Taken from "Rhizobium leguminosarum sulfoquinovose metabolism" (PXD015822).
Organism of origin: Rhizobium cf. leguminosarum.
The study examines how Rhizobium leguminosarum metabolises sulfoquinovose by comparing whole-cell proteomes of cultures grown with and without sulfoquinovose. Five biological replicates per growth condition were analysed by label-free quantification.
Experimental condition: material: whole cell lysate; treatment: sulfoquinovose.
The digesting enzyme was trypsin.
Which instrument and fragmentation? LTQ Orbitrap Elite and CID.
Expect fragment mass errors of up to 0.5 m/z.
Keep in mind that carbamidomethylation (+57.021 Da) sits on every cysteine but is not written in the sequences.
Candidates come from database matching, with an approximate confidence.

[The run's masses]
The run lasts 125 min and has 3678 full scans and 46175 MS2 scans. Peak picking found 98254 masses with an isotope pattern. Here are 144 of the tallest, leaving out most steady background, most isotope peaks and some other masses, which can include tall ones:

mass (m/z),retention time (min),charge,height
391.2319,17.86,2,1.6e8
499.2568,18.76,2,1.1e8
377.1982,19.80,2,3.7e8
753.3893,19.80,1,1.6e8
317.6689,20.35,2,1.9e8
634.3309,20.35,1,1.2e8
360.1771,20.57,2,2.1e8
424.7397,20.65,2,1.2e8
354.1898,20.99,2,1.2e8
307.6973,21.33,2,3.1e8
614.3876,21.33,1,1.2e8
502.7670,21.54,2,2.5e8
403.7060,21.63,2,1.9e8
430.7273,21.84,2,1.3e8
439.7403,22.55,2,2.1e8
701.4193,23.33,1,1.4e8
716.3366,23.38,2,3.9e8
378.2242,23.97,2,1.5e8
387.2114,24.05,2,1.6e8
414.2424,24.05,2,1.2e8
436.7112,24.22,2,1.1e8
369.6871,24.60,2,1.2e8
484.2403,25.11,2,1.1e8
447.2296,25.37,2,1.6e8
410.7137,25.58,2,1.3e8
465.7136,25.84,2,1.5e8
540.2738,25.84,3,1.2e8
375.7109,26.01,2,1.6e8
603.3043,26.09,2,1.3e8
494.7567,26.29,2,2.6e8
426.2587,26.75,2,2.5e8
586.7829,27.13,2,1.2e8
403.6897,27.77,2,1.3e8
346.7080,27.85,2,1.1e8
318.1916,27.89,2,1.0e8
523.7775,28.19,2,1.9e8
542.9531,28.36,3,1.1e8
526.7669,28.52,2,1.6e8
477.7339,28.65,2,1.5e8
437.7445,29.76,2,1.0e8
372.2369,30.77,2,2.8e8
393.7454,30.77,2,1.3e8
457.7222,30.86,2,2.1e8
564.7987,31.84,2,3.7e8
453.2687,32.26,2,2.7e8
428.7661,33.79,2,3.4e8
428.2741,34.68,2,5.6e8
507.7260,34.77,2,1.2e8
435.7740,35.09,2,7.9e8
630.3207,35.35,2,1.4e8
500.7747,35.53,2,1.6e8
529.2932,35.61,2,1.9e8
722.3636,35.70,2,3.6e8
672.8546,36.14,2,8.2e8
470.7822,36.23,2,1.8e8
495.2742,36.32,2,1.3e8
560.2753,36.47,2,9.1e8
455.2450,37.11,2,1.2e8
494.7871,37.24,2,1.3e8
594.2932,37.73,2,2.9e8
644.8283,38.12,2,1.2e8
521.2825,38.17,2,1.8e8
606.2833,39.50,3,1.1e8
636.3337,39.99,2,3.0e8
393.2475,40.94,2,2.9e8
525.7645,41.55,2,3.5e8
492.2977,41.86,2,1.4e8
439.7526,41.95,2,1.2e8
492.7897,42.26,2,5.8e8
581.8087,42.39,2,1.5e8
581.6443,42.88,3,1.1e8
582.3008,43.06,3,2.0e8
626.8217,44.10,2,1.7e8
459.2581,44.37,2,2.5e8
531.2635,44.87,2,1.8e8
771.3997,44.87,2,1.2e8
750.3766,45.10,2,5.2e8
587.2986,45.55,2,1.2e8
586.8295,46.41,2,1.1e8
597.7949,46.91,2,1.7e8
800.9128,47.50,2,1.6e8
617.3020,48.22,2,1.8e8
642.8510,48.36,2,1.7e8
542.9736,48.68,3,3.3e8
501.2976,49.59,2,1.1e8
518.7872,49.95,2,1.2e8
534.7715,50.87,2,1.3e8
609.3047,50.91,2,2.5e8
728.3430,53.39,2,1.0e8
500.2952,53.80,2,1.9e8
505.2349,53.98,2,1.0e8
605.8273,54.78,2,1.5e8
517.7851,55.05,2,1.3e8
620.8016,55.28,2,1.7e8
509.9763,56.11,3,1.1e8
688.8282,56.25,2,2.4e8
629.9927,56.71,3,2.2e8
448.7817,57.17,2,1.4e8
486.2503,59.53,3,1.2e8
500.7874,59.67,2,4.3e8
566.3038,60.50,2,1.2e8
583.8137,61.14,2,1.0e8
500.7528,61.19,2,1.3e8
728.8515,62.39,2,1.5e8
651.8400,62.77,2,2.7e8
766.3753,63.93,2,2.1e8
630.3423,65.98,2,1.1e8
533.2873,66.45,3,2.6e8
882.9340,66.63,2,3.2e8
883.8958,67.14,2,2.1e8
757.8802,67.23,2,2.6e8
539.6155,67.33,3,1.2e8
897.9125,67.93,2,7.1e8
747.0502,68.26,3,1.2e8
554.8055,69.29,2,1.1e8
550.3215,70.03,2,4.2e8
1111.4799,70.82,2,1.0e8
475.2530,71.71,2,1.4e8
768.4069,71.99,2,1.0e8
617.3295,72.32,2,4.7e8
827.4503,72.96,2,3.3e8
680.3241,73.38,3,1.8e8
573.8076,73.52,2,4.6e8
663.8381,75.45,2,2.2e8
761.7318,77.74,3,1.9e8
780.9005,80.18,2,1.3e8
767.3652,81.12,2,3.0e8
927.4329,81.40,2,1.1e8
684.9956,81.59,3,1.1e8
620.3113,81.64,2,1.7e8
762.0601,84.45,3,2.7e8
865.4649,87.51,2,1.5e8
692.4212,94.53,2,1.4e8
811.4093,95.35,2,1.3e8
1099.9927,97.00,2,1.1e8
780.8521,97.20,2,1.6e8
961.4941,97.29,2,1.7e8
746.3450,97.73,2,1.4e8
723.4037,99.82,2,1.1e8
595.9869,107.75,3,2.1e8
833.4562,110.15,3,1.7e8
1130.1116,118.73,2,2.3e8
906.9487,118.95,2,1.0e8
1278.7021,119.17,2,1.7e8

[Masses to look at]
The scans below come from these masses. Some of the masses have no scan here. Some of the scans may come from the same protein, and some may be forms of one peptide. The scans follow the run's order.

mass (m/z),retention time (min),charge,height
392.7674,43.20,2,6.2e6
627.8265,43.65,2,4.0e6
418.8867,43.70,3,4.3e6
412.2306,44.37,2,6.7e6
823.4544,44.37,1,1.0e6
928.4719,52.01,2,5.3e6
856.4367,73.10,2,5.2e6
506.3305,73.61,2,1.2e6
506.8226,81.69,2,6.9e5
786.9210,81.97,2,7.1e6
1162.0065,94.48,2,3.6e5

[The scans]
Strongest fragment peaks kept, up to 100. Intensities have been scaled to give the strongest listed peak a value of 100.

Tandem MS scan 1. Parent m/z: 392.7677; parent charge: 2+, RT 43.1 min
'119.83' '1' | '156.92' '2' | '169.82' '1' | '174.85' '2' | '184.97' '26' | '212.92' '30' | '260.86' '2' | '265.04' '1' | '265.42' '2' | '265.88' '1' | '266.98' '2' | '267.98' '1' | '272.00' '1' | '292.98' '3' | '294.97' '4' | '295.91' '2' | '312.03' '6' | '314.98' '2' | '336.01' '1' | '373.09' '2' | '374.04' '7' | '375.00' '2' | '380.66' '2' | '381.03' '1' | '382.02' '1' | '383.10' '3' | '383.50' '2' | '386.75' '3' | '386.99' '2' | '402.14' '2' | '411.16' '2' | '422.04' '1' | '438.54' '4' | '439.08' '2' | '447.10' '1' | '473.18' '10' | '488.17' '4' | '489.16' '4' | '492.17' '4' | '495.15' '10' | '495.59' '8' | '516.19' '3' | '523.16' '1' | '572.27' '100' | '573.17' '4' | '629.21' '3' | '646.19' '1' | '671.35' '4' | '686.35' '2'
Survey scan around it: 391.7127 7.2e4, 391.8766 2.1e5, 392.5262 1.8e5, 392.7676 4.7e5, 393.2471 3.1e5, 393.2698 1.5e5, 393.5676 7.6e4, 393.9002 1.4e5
Putative peptide: IVVVGLGK (0.95)
Annotation: 184.97 -> a2; 212.92 -> b2; 312.03 -> b3; 374.04 -> y4; 375.00 -> y4 iso1; 411.16 -> b4; 473.18 -> y5; 572.27 -> y6; 573.17 -> y6 iso1; 671.35 -> y7

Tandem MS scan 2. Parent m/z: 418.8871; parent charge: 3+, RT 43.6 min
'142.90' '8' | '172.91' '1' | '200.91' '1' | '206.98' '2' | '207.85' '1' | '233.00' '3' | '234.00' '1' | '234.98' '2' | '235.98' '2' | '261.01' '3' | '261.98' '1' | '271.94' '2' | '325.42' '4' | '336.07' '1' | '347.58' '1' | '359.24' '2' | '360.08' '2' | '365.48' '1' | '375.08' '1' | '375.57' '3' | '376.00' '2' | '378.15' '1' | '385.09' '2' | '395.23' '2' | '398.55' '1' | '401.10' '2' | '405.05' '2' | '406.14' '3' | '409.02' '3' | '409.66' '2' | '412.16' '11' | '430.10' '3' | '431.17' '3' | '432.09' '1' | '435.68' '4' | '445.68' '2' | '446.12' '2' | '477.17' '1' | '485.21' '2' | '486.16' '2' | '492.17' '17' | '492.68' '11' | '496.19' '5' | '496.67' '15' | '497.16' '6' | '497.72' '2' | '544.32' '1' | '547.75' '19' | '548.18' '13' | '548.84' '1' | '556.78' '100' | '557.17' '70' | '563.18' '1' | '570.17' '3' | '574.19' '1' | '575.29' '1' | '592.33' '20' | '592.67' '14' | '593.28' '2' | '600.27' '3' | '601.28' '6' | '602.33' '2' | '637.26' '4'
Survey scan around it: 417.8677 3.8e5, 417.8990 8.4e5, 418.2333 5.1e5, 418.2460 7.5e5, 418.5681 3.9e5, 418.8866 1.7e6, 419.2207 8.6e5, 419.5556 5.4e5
Putative peptide: AAELTAHDWLK (0.99)
Annotation: 435.68 -> y7++; 492.17 -> y8++; 547.75 -> y9-H2O++; 556.78 -> y9++; 592.33 -> y10++

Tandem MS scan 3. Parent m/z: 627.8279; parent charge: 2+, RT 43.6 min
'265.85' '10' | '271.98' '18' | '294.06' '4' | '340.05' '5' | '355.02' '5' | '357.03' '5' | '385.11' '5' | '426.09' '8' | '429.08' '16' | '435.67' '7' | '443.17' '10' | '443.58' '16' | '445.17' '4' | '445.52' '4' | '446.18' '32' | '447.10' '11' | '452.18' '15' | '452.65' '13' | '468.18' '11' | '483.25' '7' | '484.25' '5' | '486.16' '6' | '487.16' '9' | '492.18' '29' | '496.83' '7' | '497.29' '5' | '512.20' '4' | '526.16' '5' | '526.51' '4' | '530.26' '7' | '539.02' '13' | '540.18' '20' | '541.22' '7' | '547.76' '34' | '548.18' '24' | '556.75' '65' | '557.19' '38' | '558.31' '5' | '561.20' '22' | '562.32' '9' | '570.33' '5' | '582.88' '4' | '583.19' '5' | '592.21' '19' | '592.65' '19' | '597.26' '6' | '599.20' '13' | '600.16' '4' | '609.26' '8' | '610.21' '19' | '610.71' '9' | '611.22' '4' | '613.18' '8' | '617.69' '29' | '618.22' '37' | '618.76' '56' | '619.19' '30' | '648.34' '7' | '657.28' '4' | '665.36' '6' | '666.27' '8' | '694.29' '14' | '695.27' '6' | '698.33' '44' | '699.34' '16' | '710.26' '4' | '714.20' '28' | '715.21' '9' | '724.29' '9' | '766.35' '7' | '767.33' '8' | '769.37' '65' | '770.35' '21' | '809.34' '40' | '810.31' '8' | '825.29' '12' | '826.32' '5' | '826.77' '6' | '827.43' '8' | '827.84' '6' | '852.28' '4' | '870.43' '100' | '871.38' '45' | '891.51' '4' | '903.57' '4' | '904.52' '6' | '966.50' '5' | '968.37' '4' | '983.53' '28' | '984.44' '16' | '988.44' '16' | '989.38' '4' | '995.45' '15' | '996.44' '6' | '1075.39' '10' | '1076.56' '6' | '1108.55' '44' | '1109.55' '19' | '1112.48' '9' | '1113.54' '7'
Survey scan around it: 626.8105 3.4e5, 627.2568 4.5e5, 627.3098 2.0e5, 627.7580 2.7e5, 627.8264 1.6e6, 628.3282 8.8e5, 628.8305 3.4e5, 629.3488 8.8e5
Putative peptide: AAELTAHDWLK (0.99)
Annotation: 271.98 -> b3; 435.67 -> y7++; 446.18 -> y3; 447.10 -> y3 iso1; 468.18 -> b5-H2O; 486.16 -> b5; 556.75 -> y9++; 557.19 -> b6; 558.31 -> b6 iso1; 561.20 -> y4; 562.32 -> y4 iso1; 618.76 -> precursor-H2O++; 694.29 -> b7; 695.27 -> b7 iso1; 698.33 -> y5; 699.34 -> y5 iso1; 769.37 -> y6; 770.35 -> y6 iso1; 809.34 -> b8; 810.31 -> b8 iso1; 870.43 -> y7; 871.38 -> y7 iso1; 966.50 -> y8-NH3; 983.53 -> y8; 984.44 -> y8 iso1; 995.45 -> b9; 996.44 -> b9 iso1; 1108.55 -> b10; 1109.55 -> b10 iso1; 1112.48 -> y9; 1113.54 -> y9 iso1

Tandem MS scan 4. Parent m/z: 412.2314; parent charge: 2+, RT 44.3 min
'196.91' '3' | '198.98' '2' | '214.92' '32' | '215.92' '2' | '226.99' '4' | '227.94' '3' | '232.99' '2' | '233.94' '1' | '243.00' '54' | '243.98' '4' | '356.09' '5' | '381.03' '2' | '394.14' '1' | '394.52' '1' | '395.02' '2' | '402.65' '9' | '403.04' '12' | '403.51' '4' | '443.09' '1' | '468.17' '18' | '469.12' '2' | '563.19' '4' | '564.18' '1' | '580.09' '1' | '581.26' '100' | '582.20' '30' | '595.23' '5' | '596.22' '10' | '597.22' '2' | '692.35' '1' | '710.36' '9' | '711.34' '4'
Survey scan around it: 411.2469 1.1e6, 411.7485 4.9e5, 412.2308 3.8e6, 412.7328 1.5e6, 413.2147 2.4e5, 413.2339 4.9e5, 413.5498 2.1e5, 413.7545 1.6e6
Putative peptide: LEISFSK (0.99)
Annotation: 214.92 -> a2; 243.00 -> b2; 356.09 -> b3; 403.04 -> precursor-H2O++; 468.17 -> y4; 469.12 -> y4 iso1; 563.19 -> y5-H2O; 581.26 -> y5; 582.20 -> y5 iso1; 710.36 -> y6; 711.34 -> y6 iso1

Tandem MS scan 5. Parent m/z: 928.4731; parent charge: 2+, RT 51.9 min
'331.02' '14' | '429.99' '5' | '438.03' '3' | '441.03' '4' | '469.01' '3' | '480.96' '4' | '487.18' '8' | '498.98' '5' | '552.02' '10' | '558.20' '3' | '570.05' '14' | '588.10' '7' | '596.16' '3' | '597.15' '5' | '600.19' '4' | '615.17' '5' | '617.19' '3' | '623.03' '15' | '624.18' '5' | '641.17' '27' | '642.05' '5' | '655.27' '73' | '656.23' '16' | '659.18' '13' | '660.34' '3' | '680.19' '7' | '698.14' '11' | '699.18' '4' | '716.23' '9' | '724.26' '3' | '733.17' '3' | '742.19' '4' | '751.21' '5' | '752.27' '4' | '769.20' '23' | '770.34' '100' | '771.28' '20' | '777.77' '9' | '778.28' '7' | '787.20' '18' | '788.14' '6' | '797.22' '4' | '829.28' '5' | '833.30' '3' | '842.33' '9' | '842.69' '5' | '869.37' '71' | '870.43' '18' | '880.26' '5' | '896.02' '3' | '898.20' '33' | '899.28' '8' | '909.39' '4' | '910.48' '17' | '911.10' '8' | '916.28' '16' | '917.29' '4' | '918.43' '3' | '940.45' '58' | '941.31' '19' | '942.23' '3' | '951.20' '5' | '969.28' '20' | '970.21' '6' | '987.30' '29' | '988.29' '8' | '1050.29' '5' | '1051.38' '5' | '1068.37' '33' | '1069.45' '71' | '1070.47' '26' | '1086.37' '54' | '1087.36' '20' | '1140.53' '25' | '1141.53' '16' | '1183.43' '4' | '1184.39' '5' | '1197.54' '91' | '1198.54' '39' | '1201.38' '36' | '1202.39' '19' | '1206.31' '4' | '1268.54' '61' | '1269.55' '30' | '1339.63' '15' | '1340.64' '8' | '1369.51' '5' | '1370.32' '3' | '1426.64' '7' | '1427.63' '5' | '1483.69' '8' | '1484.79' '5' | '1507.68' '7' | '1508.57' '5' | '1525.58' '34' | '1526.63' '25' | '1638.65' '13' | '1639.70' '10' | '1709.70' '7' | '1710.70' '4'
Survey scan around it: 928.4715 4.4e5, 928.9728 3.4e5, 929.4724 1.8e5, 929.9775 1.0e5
Putative peptide: TAEAGSAAGAEAVDPAGVIAK (0.99)
Annotation: 331.02 -> y3; 429.99 -> b5; 487.18 -> y5; 558.20 -> y6; 570.05 -> b7-H2O; 588.10 -> b7; 641.17 -> b8-H2O; 642.05 -> b8-H2O iso1; 655.27 -> y7; 656.23 -> y7 iso1; 659.18 -> b8; 660.34 -> b8 iso1; 698.14 -> b9-H2O; 716.23 -> b9; 769.20 -> b10-H2O; 770.34 -> y8; 771.28 -> y8 iso1; 777.77 -> y18++; 787.20 -> b10; 788.14 -> b10 iso1; 842.33 -> y19++; 869.37 -> y9; 870.43 -> y9 iso1; 898.20 -> b11-H2O; 899.28 -> b11-H2O iso1; 916.28 -> b11; 917.29 -> b11 iso1; 940.45 -> y10; 941.31 -> y10 iso1; 969.28 -> b12-H2O; 970.21 -> b12-H2O iso1; 987.30 -> b12; 988.29 -> b12 iso1; 1051.38 -> y11-H2O; 1068.37 -> b13-H2O; 1069.45 -> y11; 1070.47 -> y11 iso1; 1086.37 -> b13; 1087.36 -> b13 iso1; 1140.53 -> y12; 1141.53 -> y12 iso1; 1183.43 -> b14-H2O; 1197.54 -> y13; 1198.54 -> y13 iso1; 1201.38 -> b14; 1202.39 -> b14 iso1; 1268.54 -> y14; 1269.55 -> y14 iso1; 1339.63 -> y15; 1340.64 -> y15 iso1; 1369.51 -> b16; 1370.32 -> b16 iso1; 1483.69 -> y17; 1484.79 -> y17 iso1; 1507.68 -> b18-H2O; 1508.57 -> b18-H2O iso1; 1525.58 -> b18; 1526.63 -> b18 iso1; 1638.65 -> b19; 1639.70 -> b19 iso1; 1709.70 -> b20; 1710.70 -> b20 iso1

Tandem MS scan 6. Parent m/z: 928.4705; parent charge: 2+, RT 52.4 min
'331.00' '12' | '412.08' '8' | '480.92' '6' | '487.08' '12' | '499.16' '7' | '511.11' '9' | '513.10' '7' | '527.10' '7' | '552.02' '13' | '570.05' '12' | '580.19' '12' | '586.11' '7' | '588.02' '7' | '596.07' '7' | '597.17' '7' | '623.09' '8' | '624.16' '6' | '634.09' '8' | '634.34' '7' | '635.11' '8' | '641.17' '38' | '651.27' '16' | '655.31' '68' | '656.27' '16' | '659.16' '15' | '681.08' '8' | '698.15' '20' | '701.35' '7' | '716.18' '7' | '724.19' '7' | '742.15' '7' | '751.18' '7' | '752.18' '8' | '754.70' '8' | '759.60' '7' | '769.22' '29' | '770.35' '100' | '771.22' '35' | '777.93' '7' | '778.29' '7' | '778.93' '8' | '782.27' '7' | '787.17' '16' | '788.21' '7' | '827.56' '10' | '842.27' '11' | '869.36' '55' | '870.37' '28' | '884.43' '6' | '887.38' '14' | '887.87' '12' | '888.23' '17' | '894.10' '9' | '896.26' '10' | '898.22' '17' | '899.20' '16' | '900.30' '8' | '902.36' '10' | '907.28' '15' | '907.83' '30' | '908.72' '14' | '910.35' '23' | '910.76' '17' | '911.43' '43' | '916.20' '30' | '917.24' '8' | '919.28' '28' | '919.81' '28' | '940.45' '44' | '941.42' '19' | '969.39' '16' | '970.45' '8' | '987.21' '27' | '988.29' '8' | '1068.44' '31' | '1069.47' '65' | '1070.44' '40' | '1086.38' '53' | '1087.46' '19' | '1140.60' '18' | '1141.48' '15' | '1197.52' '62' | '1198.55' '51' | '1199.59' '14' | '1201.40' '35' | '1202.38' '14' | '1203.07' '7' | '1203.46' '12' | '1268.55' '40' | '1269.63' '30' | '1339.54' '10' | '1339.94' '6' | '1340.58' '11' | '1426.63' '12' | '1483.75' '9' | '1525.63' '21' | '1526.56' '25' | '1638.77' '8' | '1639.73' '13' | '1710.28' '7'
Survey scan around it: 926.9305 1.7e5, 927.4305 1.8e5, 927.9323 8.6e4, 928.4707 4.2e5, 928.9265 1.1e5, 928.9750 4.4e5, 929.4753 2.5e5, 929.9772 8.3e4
The same precursor as scan 5. Recurring here: scan 5's y10, y11, y12, y13, y14, y15, y17 and y19++.
Putative peptide: TAEAGSAAGAEAVDPAGVIAK (0.99)
Annotation: 331.00 -> y3; 412.08 -> b5-H2O; 487.08 -> y5; 499.16 -> b6-H2O; 570.05 -> b7-H2O; 588.02 -> b7; 641.17 -> b8-H2O; 655.31 -> y7; 656.27 -> y7 iso1; 659.16 -> b8; 698.15 -> b9-H2O; 716.18 -> b9; 769.22 -> b10-H2O; 770.35 -> y8; 771.22 -> y8 iso1; 778.29 -> y18++; 787.17 -> b10; 788.21 -> b10 iso1; 842.27 -> y19++; 869.36 -> y9; 870.37 -> y9 iso1; 898.22 -> b11-H2O; 916.20 -> b11; 917.24 -> b11 iso1; 919.28 -> precursor-H2O++; 940.45 -> y10; 941.42 -> y10 iso1; 969.39 -> b12-H2O; 970.45 -> b12-H2O iso1; 987.21 -> b12; 988.29 -> b12 iso1; 1068.44 -> b13-H2O; 1069.47 -> y11; 1070.44 -> y11 iso1; 1086.38 -> b13; 1087.46 -> b13 iso1; 1140.60 -> y12; 1141.48 -> y12 iso1; 1197.52 -> y13; 1198.55 -> y13 iso1; 1201.40 -> b14; 1202.38 -> b14 iso1; 1268.55 -> y14; 1269.63 -> y14 iso1; 1339.54 -> y15; 1426.63 -> y16; 1483.75 -> y17; 1525.63 -> b18; 1526.56 -> b18 iso1; 1638.77 -> b19

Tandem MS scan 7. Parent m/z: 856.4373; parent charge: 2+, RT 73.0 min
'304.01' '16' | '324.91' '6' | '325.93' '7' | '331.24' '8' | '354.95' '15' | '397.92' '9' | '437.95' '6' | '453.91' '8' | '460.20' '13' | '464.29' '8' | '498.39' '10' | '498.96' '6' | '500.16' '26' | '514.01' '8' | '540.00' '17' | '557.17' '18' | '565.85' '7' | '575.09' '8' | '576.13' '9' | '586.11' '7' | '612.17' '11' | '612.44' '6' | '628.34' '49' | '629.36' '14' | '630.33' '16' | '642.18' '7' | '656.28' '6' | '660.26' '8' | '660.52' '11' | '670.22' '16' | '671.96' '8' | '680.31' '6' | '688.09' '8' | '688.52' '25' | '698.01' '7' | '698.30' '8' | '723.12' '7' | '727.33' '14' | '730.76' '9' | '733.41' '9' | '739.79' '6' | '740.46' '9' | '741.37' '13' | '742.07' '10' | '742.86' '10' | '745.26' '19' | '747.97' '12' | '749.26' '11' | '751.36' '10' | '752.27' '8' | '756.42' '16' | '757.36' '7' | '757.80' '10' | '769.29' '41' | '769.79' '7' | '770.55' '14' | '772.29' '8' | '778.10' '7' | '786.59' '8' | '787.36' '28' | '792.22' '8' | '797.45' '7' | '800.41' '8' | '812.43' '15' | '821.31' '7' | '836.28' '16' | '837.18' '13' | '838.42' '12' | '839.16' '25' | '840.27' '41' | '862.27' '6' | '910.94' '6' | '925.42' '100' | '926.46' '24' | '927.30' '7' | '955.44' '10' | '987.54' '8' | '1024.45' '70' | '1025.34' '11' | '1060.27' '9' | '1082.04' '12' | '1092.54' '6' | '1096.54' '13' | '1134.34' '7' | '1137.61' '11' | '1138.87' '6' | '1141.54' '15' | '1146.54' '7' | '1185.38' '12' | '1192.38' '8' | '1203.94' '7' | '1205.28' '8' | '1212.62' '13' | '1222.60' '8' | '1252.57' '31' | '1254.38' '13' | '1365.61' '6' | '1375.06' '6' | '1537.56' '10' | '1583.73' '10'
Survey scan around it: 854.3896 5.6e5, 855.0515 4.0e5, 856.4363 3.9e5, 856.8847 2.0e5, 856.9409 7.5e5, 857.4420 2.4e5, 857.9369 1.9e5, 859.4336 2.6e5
Putative peptide: SMGALDIVAPEGAPVER (0.99)
Annotation: 304.01 -> y2; 460.20 -> b5; 500.16 -> y4; 557.17 -> b6-H2O; 575.09 -> b6; 628.34 -> y6; 629.36 -> y6 iso1; 660.26 -> a7; 670.22 -> b7-H2O; 757.36 -> y7; 769.29 -> b8-H2O; 787.36 -> b8; 925.42 -> y9; 926.46 -> y9 iso1; 955.44 -> b10; 1024.45 -> y10; 1025.34 -> y10 iso1; 1137.61 -> y11; 1141.54 -> b12; 1212.62 -> b13; 1252.57 -> y12; 1365.61 -> y13; 1537.56 -> b16

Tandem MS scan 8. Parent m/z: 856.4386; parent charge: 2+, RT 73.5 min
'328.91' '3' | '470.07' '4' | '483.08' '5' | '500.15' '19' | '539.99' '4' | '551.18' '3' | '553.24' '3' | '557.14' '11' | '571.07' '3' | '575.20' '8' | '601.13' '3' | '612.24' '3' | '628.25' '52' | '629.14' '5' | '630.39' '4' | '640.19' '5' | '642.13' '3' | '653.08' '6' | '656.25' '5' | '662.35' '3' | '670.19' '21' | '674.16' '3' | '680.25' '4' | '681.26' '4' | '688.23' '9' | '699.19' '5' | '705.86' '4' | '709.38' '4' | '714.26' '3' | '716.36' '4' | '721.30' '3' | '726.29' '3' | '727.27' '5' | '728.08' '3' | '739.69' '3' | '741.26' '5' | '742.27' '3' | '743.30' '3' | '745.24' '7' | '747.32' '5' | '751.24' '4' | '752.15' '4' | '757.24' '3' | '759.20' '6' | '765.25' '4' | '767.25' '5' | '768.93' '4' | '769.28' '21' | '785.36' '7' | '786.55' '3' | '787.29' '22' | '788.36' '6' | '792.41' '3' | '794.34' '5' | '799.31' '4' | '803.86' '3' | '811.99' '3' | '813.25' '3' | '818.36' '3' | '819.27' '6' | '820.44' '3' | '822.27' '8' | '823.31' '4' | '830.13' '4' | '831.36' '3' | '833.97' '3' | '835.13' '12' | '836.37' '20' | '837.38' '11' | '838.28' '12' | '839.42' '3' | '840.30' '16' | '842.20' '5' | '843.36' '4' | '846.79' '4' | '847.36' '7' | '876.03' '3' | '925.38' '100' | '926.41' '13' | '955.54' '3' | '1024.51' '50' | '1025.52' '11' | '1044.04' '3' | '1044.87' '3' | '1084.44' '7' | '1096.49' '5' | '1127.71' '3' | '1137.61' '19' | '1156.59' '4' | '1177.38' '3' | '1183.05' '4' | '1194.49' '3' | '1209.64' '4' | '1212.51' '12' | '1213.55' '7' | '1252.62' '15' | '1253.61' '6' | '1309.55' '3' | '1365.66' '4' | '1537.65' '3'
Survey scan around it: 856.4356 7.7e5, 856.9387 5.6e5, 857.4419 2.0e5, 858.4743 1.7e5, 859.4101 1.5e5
The same precursor as scan 7. Shared peaks include scan 7's y4, y6, y7, y9, y10, y11, y12 and y13.
Putative peptide: SMGALDIVAPEGAPVER (0.99)
Annotation: 500.15 -> y4; 553.24 -> y5-H2O; 557.14 -> b6-H2O; 575.20 -> b6; 628.25 -> y6; 629.14 -> y6 iso1; 670.19 -> b7-H2O; 688.23 -> b7; 757.24 -> y7; 769.28 -> b8-H2O; 787.29 -> b8; 788.36 -> b8 iso1; 836.37 -> y8-H2O; 840.30 -> b9-H2O; 925.38 -> y9; 926.41 -> y9 iso1; 955.54 -> b10; 1024.51 -> y10; 1025.52 -> y10 iso1; 1084.44 -> b11; 1137.61 -> y11; 1194.49 -> b13-H2O; 1212.51 -> b13; 1213.55 -> b13 iso1; 1252.62 -> y12; 1253.61 -> y12 iso1; 1309.55 -> b14; 1365.66 -> y13; 1537.65 -> b16

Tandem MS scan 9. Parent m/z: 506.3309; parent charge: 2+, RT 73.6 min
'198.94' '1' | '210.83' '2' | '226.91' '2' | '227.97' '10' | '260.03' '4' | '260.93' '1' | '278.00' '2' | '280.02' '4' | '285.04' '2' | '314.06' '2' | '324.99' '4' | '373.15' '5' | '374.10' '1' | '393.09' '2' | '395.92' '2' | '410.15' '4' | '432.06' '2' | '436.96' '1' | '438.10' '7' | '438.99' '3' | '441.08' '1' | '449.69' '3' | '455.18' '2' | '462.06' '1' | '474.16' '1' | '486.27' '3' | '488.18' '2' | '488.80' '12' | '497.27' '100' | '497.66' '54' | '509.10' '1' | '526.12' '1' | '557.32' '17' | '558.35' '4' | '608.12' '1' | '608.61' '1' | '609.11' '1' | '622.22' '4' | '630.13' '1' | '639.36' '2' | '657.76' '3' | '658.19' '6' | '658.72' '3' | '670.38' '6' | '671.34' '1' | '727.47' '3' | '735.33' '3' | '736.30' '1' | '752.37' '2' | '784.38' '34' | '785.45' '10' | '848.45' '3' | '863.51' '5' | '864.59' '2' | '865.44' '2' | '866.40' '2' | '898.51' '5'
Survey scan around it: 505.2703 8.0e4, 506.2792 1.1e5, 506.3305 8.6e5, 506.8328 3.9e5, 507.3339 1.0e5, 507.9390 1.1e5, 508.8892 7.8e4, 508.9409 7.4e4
Putative peptide: LNGGLAILLK (0.99)
Annotation: 227.97 -> b2; 260.03 -> y2; 285.04 -> b3; 324.99 -> b4-NH3; 373.15 -> y3; 374.10 -> y3 iso1; 438.10 -> b5-NH3; 449.69 -> y9++; 455.18 -> b5; 486.27 -> y4; 497.27 -> precursor-H2O++; 557.32 -> y5; 558.35 -> y5 iso1; 622.22 -> b7-NH3; 670.38 -> y6; 671.34 -> y6 iso1; 727.47 -> y7; 735.33 -> b8-NH3; 736.30 -> b8-NH3 iso1; 784.38 -> y8; 785.45 -> y8 iso1; 848.45 -> b9-NH3; 898.51 -> y9

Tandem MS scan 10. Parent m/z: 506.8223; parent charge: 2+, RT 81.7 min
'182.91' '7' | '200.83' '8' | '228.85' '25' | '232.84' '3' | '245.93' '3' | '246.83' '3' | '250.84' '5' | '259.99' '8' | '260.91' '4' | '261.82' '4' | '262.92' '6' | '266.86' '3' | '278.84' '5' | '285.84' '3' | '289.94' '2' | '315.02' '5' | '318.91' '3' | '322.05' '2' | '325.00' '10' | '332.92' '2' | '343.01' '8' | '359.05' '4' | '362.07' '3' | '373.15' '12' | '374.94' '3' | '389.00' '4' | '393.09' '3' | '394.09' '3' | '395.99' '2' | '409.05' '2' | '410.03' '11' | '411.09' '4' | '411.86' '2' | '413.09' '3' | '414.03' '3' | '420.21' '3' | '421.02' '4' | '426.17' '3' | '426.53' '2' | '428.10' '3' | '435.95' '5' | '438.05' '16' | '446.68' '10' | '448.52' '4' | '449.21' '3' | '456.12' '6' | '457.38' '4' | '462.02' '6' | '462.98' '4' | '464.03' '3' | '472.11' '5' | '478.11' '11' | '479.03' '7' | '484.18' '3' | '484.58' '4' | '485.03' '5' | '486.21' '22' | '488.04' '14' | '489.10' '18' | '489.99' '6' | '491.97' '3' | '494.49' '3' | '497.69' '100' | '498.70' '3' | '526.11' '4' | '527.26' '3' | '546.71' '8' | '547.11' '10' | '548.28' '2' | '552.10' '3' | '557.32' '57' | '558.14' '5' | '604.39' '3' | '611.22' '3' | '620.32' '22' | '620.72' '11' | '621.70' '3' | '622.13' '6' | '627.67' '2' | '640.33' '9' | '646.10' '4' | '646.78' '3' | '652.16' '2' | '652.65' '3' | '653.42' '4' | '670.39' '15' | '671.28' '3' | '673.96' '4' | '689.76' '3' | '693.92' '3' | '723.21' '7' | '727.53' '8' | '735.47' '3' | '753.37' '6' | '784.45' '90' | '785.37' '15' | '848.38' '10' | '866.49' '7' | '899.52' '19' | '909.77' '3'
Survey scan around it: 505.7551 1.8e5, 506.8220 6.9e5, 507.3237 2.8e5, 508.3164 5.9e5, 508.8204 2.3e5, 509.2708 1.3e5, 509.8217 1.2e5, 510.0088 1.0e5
Compared with scan 9, the neutral mass is about 0.98 Da heavier. Shared peaks include that scan's y2, y3, y4, y5, y6, y7 and y8.
Putative peptide: LN[Deamidated]GGLAILLK (0.99)
Annotation: 259.99 -> y2; 325.00 -> b4-H2O; 343.01 -> b4; 373.15 -> y3; 456.12 -> b5; 486.21 -> y4; 497.69 -> precursor-H2O++; 557.32 -> y5; 558.14 -> y5 iso1; 640.33 -> b7; 653.42 -> y6-NH3; 670.39 -> y6; 671.28 -> y6 iso1; 727.53 -> y7; 753.37 -> b8; 784.45 -> y8; 785.37 -> y8 iso1; 848.38 -> b9-H2O; 866.49 -> b9; 899.52 -> y9

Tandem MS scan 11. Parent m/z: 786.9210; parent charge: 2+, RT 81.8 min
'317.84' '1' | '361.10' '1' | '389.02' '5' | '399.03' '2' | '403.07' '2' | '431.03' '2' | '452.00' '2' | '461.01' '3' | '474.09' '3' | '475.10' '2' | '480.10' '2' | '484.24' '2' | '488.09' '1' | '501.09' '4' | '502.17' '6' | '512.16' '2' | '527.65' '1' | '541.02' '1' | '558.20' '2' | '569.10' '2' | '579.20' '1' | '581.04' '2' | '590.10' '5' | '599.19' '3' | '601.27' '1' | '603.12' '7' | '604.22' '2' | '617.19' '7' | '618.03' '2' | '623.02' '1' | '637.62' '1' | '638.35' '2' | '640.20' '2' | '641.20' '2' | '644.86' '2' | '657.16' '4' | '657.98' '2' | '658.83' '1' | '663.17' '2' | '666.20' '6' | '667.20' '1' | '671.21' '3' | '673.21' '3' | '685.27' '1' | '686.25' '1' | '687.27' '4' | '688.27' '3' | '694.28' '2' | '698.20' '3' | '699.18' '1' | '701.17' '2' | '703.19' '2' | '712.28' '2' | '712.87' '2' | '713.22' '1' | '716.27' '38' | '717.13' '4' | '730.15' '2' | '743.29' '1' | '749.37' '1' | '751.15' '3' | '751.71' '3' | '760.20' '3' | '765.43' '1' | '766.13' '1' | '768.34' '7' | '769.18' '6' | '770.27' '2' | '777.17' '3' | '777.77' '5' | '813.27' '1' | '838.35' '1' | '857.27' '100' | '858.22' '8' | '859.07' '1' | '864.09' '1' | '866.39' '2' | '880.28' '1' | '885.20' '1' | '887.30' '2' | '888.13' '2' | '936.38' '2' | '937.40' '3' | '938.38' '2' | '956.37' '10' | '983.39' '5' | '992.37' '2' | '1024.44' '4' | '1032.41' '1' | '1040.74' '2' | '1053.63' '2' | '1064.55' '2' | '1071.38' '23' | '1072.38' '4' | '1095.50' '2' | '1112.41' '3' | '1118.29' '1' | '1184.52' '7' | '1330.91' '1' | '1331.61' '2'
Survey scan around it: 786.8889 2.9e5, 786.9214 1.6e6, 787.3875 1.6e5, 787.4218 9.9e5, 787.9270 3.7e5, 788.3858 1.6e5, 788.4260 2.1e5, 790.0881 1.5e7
Putative peptide: AAVFIDVPGLETNAR (0.99)
Annotation: 389.02 -> b4; 461.01 -> y4; 474.09 -> a5; 502.17 -> b5; 590.10 -> y5; 599.19 -> b6-H2O; 617.19 -> b6; 618.03 -> b6 iso1; 666.20 -> y12++; 698.20 -> b7-H2O; 699.18 -> b7-H2O iso1; 716.27 -> b7; 717.13 -> b7 iso1; 760.20 -> y7; 777.77 -> precursor-H2O++; 857.27 -> y8; 858.22 -> y8 iso1; 956.37 -> y9; 983.39 -> b10; 1071.38 -> y10; 1072.38 -> y10 iso1; 1112.41 -> b11; 1184.52 -> y11

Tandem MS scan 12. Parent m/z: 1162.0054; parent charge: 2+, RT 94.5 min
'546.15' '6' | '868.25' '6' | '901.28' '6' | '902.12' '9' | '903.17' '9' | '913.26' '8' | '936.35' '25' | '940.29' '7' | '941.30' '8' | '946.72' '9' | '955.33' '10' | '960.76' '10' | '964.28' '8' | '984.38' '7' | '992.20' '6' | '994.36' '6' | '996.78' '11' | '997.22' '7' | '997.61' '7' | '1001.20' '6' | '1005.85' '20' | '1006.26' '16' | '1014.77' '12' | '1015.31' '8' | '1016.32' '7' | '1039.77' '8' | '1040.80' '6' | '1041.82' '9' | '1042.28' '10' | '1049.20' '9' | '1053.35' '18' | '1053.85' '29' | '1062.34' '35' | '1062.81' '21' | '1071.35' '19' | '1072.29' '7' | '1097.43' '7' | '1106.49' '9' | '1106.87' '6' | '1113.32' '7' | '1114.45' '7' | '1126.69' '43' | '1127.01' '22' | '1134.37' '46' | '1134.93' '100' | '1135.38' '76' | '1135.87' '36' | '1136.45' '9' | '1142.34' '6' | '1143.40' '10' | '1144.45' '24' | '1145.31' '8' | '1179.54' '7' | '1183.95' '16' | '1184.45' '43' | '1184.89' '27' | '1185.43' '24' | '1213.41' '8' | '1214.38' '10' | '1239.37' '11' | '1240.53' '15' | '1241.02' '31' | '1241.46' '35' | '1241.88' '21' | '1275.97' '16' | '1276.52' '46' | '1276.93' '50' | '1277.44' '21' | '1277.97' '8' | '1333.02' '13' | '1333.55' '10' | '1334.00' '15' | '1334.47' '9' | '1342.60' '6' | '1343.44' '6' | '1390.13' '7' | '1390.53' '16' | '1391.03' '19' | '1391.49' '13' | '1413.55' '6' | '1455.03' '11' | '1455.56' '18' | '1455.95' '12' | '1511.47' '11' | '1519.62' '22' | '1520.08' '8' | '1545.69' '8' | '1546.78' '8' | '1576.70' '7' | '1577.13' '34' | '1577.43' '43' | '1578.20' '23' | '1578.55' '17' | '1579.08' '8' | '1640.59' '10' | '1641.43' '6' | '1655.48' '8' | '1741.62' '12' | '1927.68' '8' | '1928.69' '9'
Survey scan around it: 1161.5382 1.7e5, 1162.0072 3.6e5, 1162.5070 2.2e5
Putative peptide: no confident match

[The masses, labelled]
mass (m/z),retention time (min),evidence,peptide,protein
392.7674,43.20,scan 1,IVVVGLGK,pepA
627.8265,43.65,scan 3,AAELTAHDWLK,pepA
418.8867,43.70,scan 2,AAELTAHDWLK,pepA
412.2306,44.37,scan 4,LEISFSK,pepA
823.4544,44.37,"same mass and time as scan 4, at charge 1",LEISFSK,pepA
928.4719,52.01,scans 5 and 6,TAEAGSAAGAEAVDPAGVIAK,pepA
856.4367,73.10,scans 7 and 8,SMGALDIVAPEGAPVER,pepA
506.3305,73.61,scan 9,LNGGLAILLK,pepA
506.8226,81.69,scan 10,LN[Deamidated]GGLAILLK,pepA
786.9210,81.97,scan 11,AAVFIDVPGLETNAR,pepA
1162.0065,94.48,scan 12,unknown,-

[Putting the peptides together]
- Scans 1, 2, 3, 4, 5, 6, 7, 8, 9, 10 and 11: 7 peptides of Probable cytosol aminopeptidase (pepA, A0A7Y2R2E4, Rhizobium laguerreae). These scans cover residues 5-11, 15-45, 56-91 and 106-120 of its 496 residues.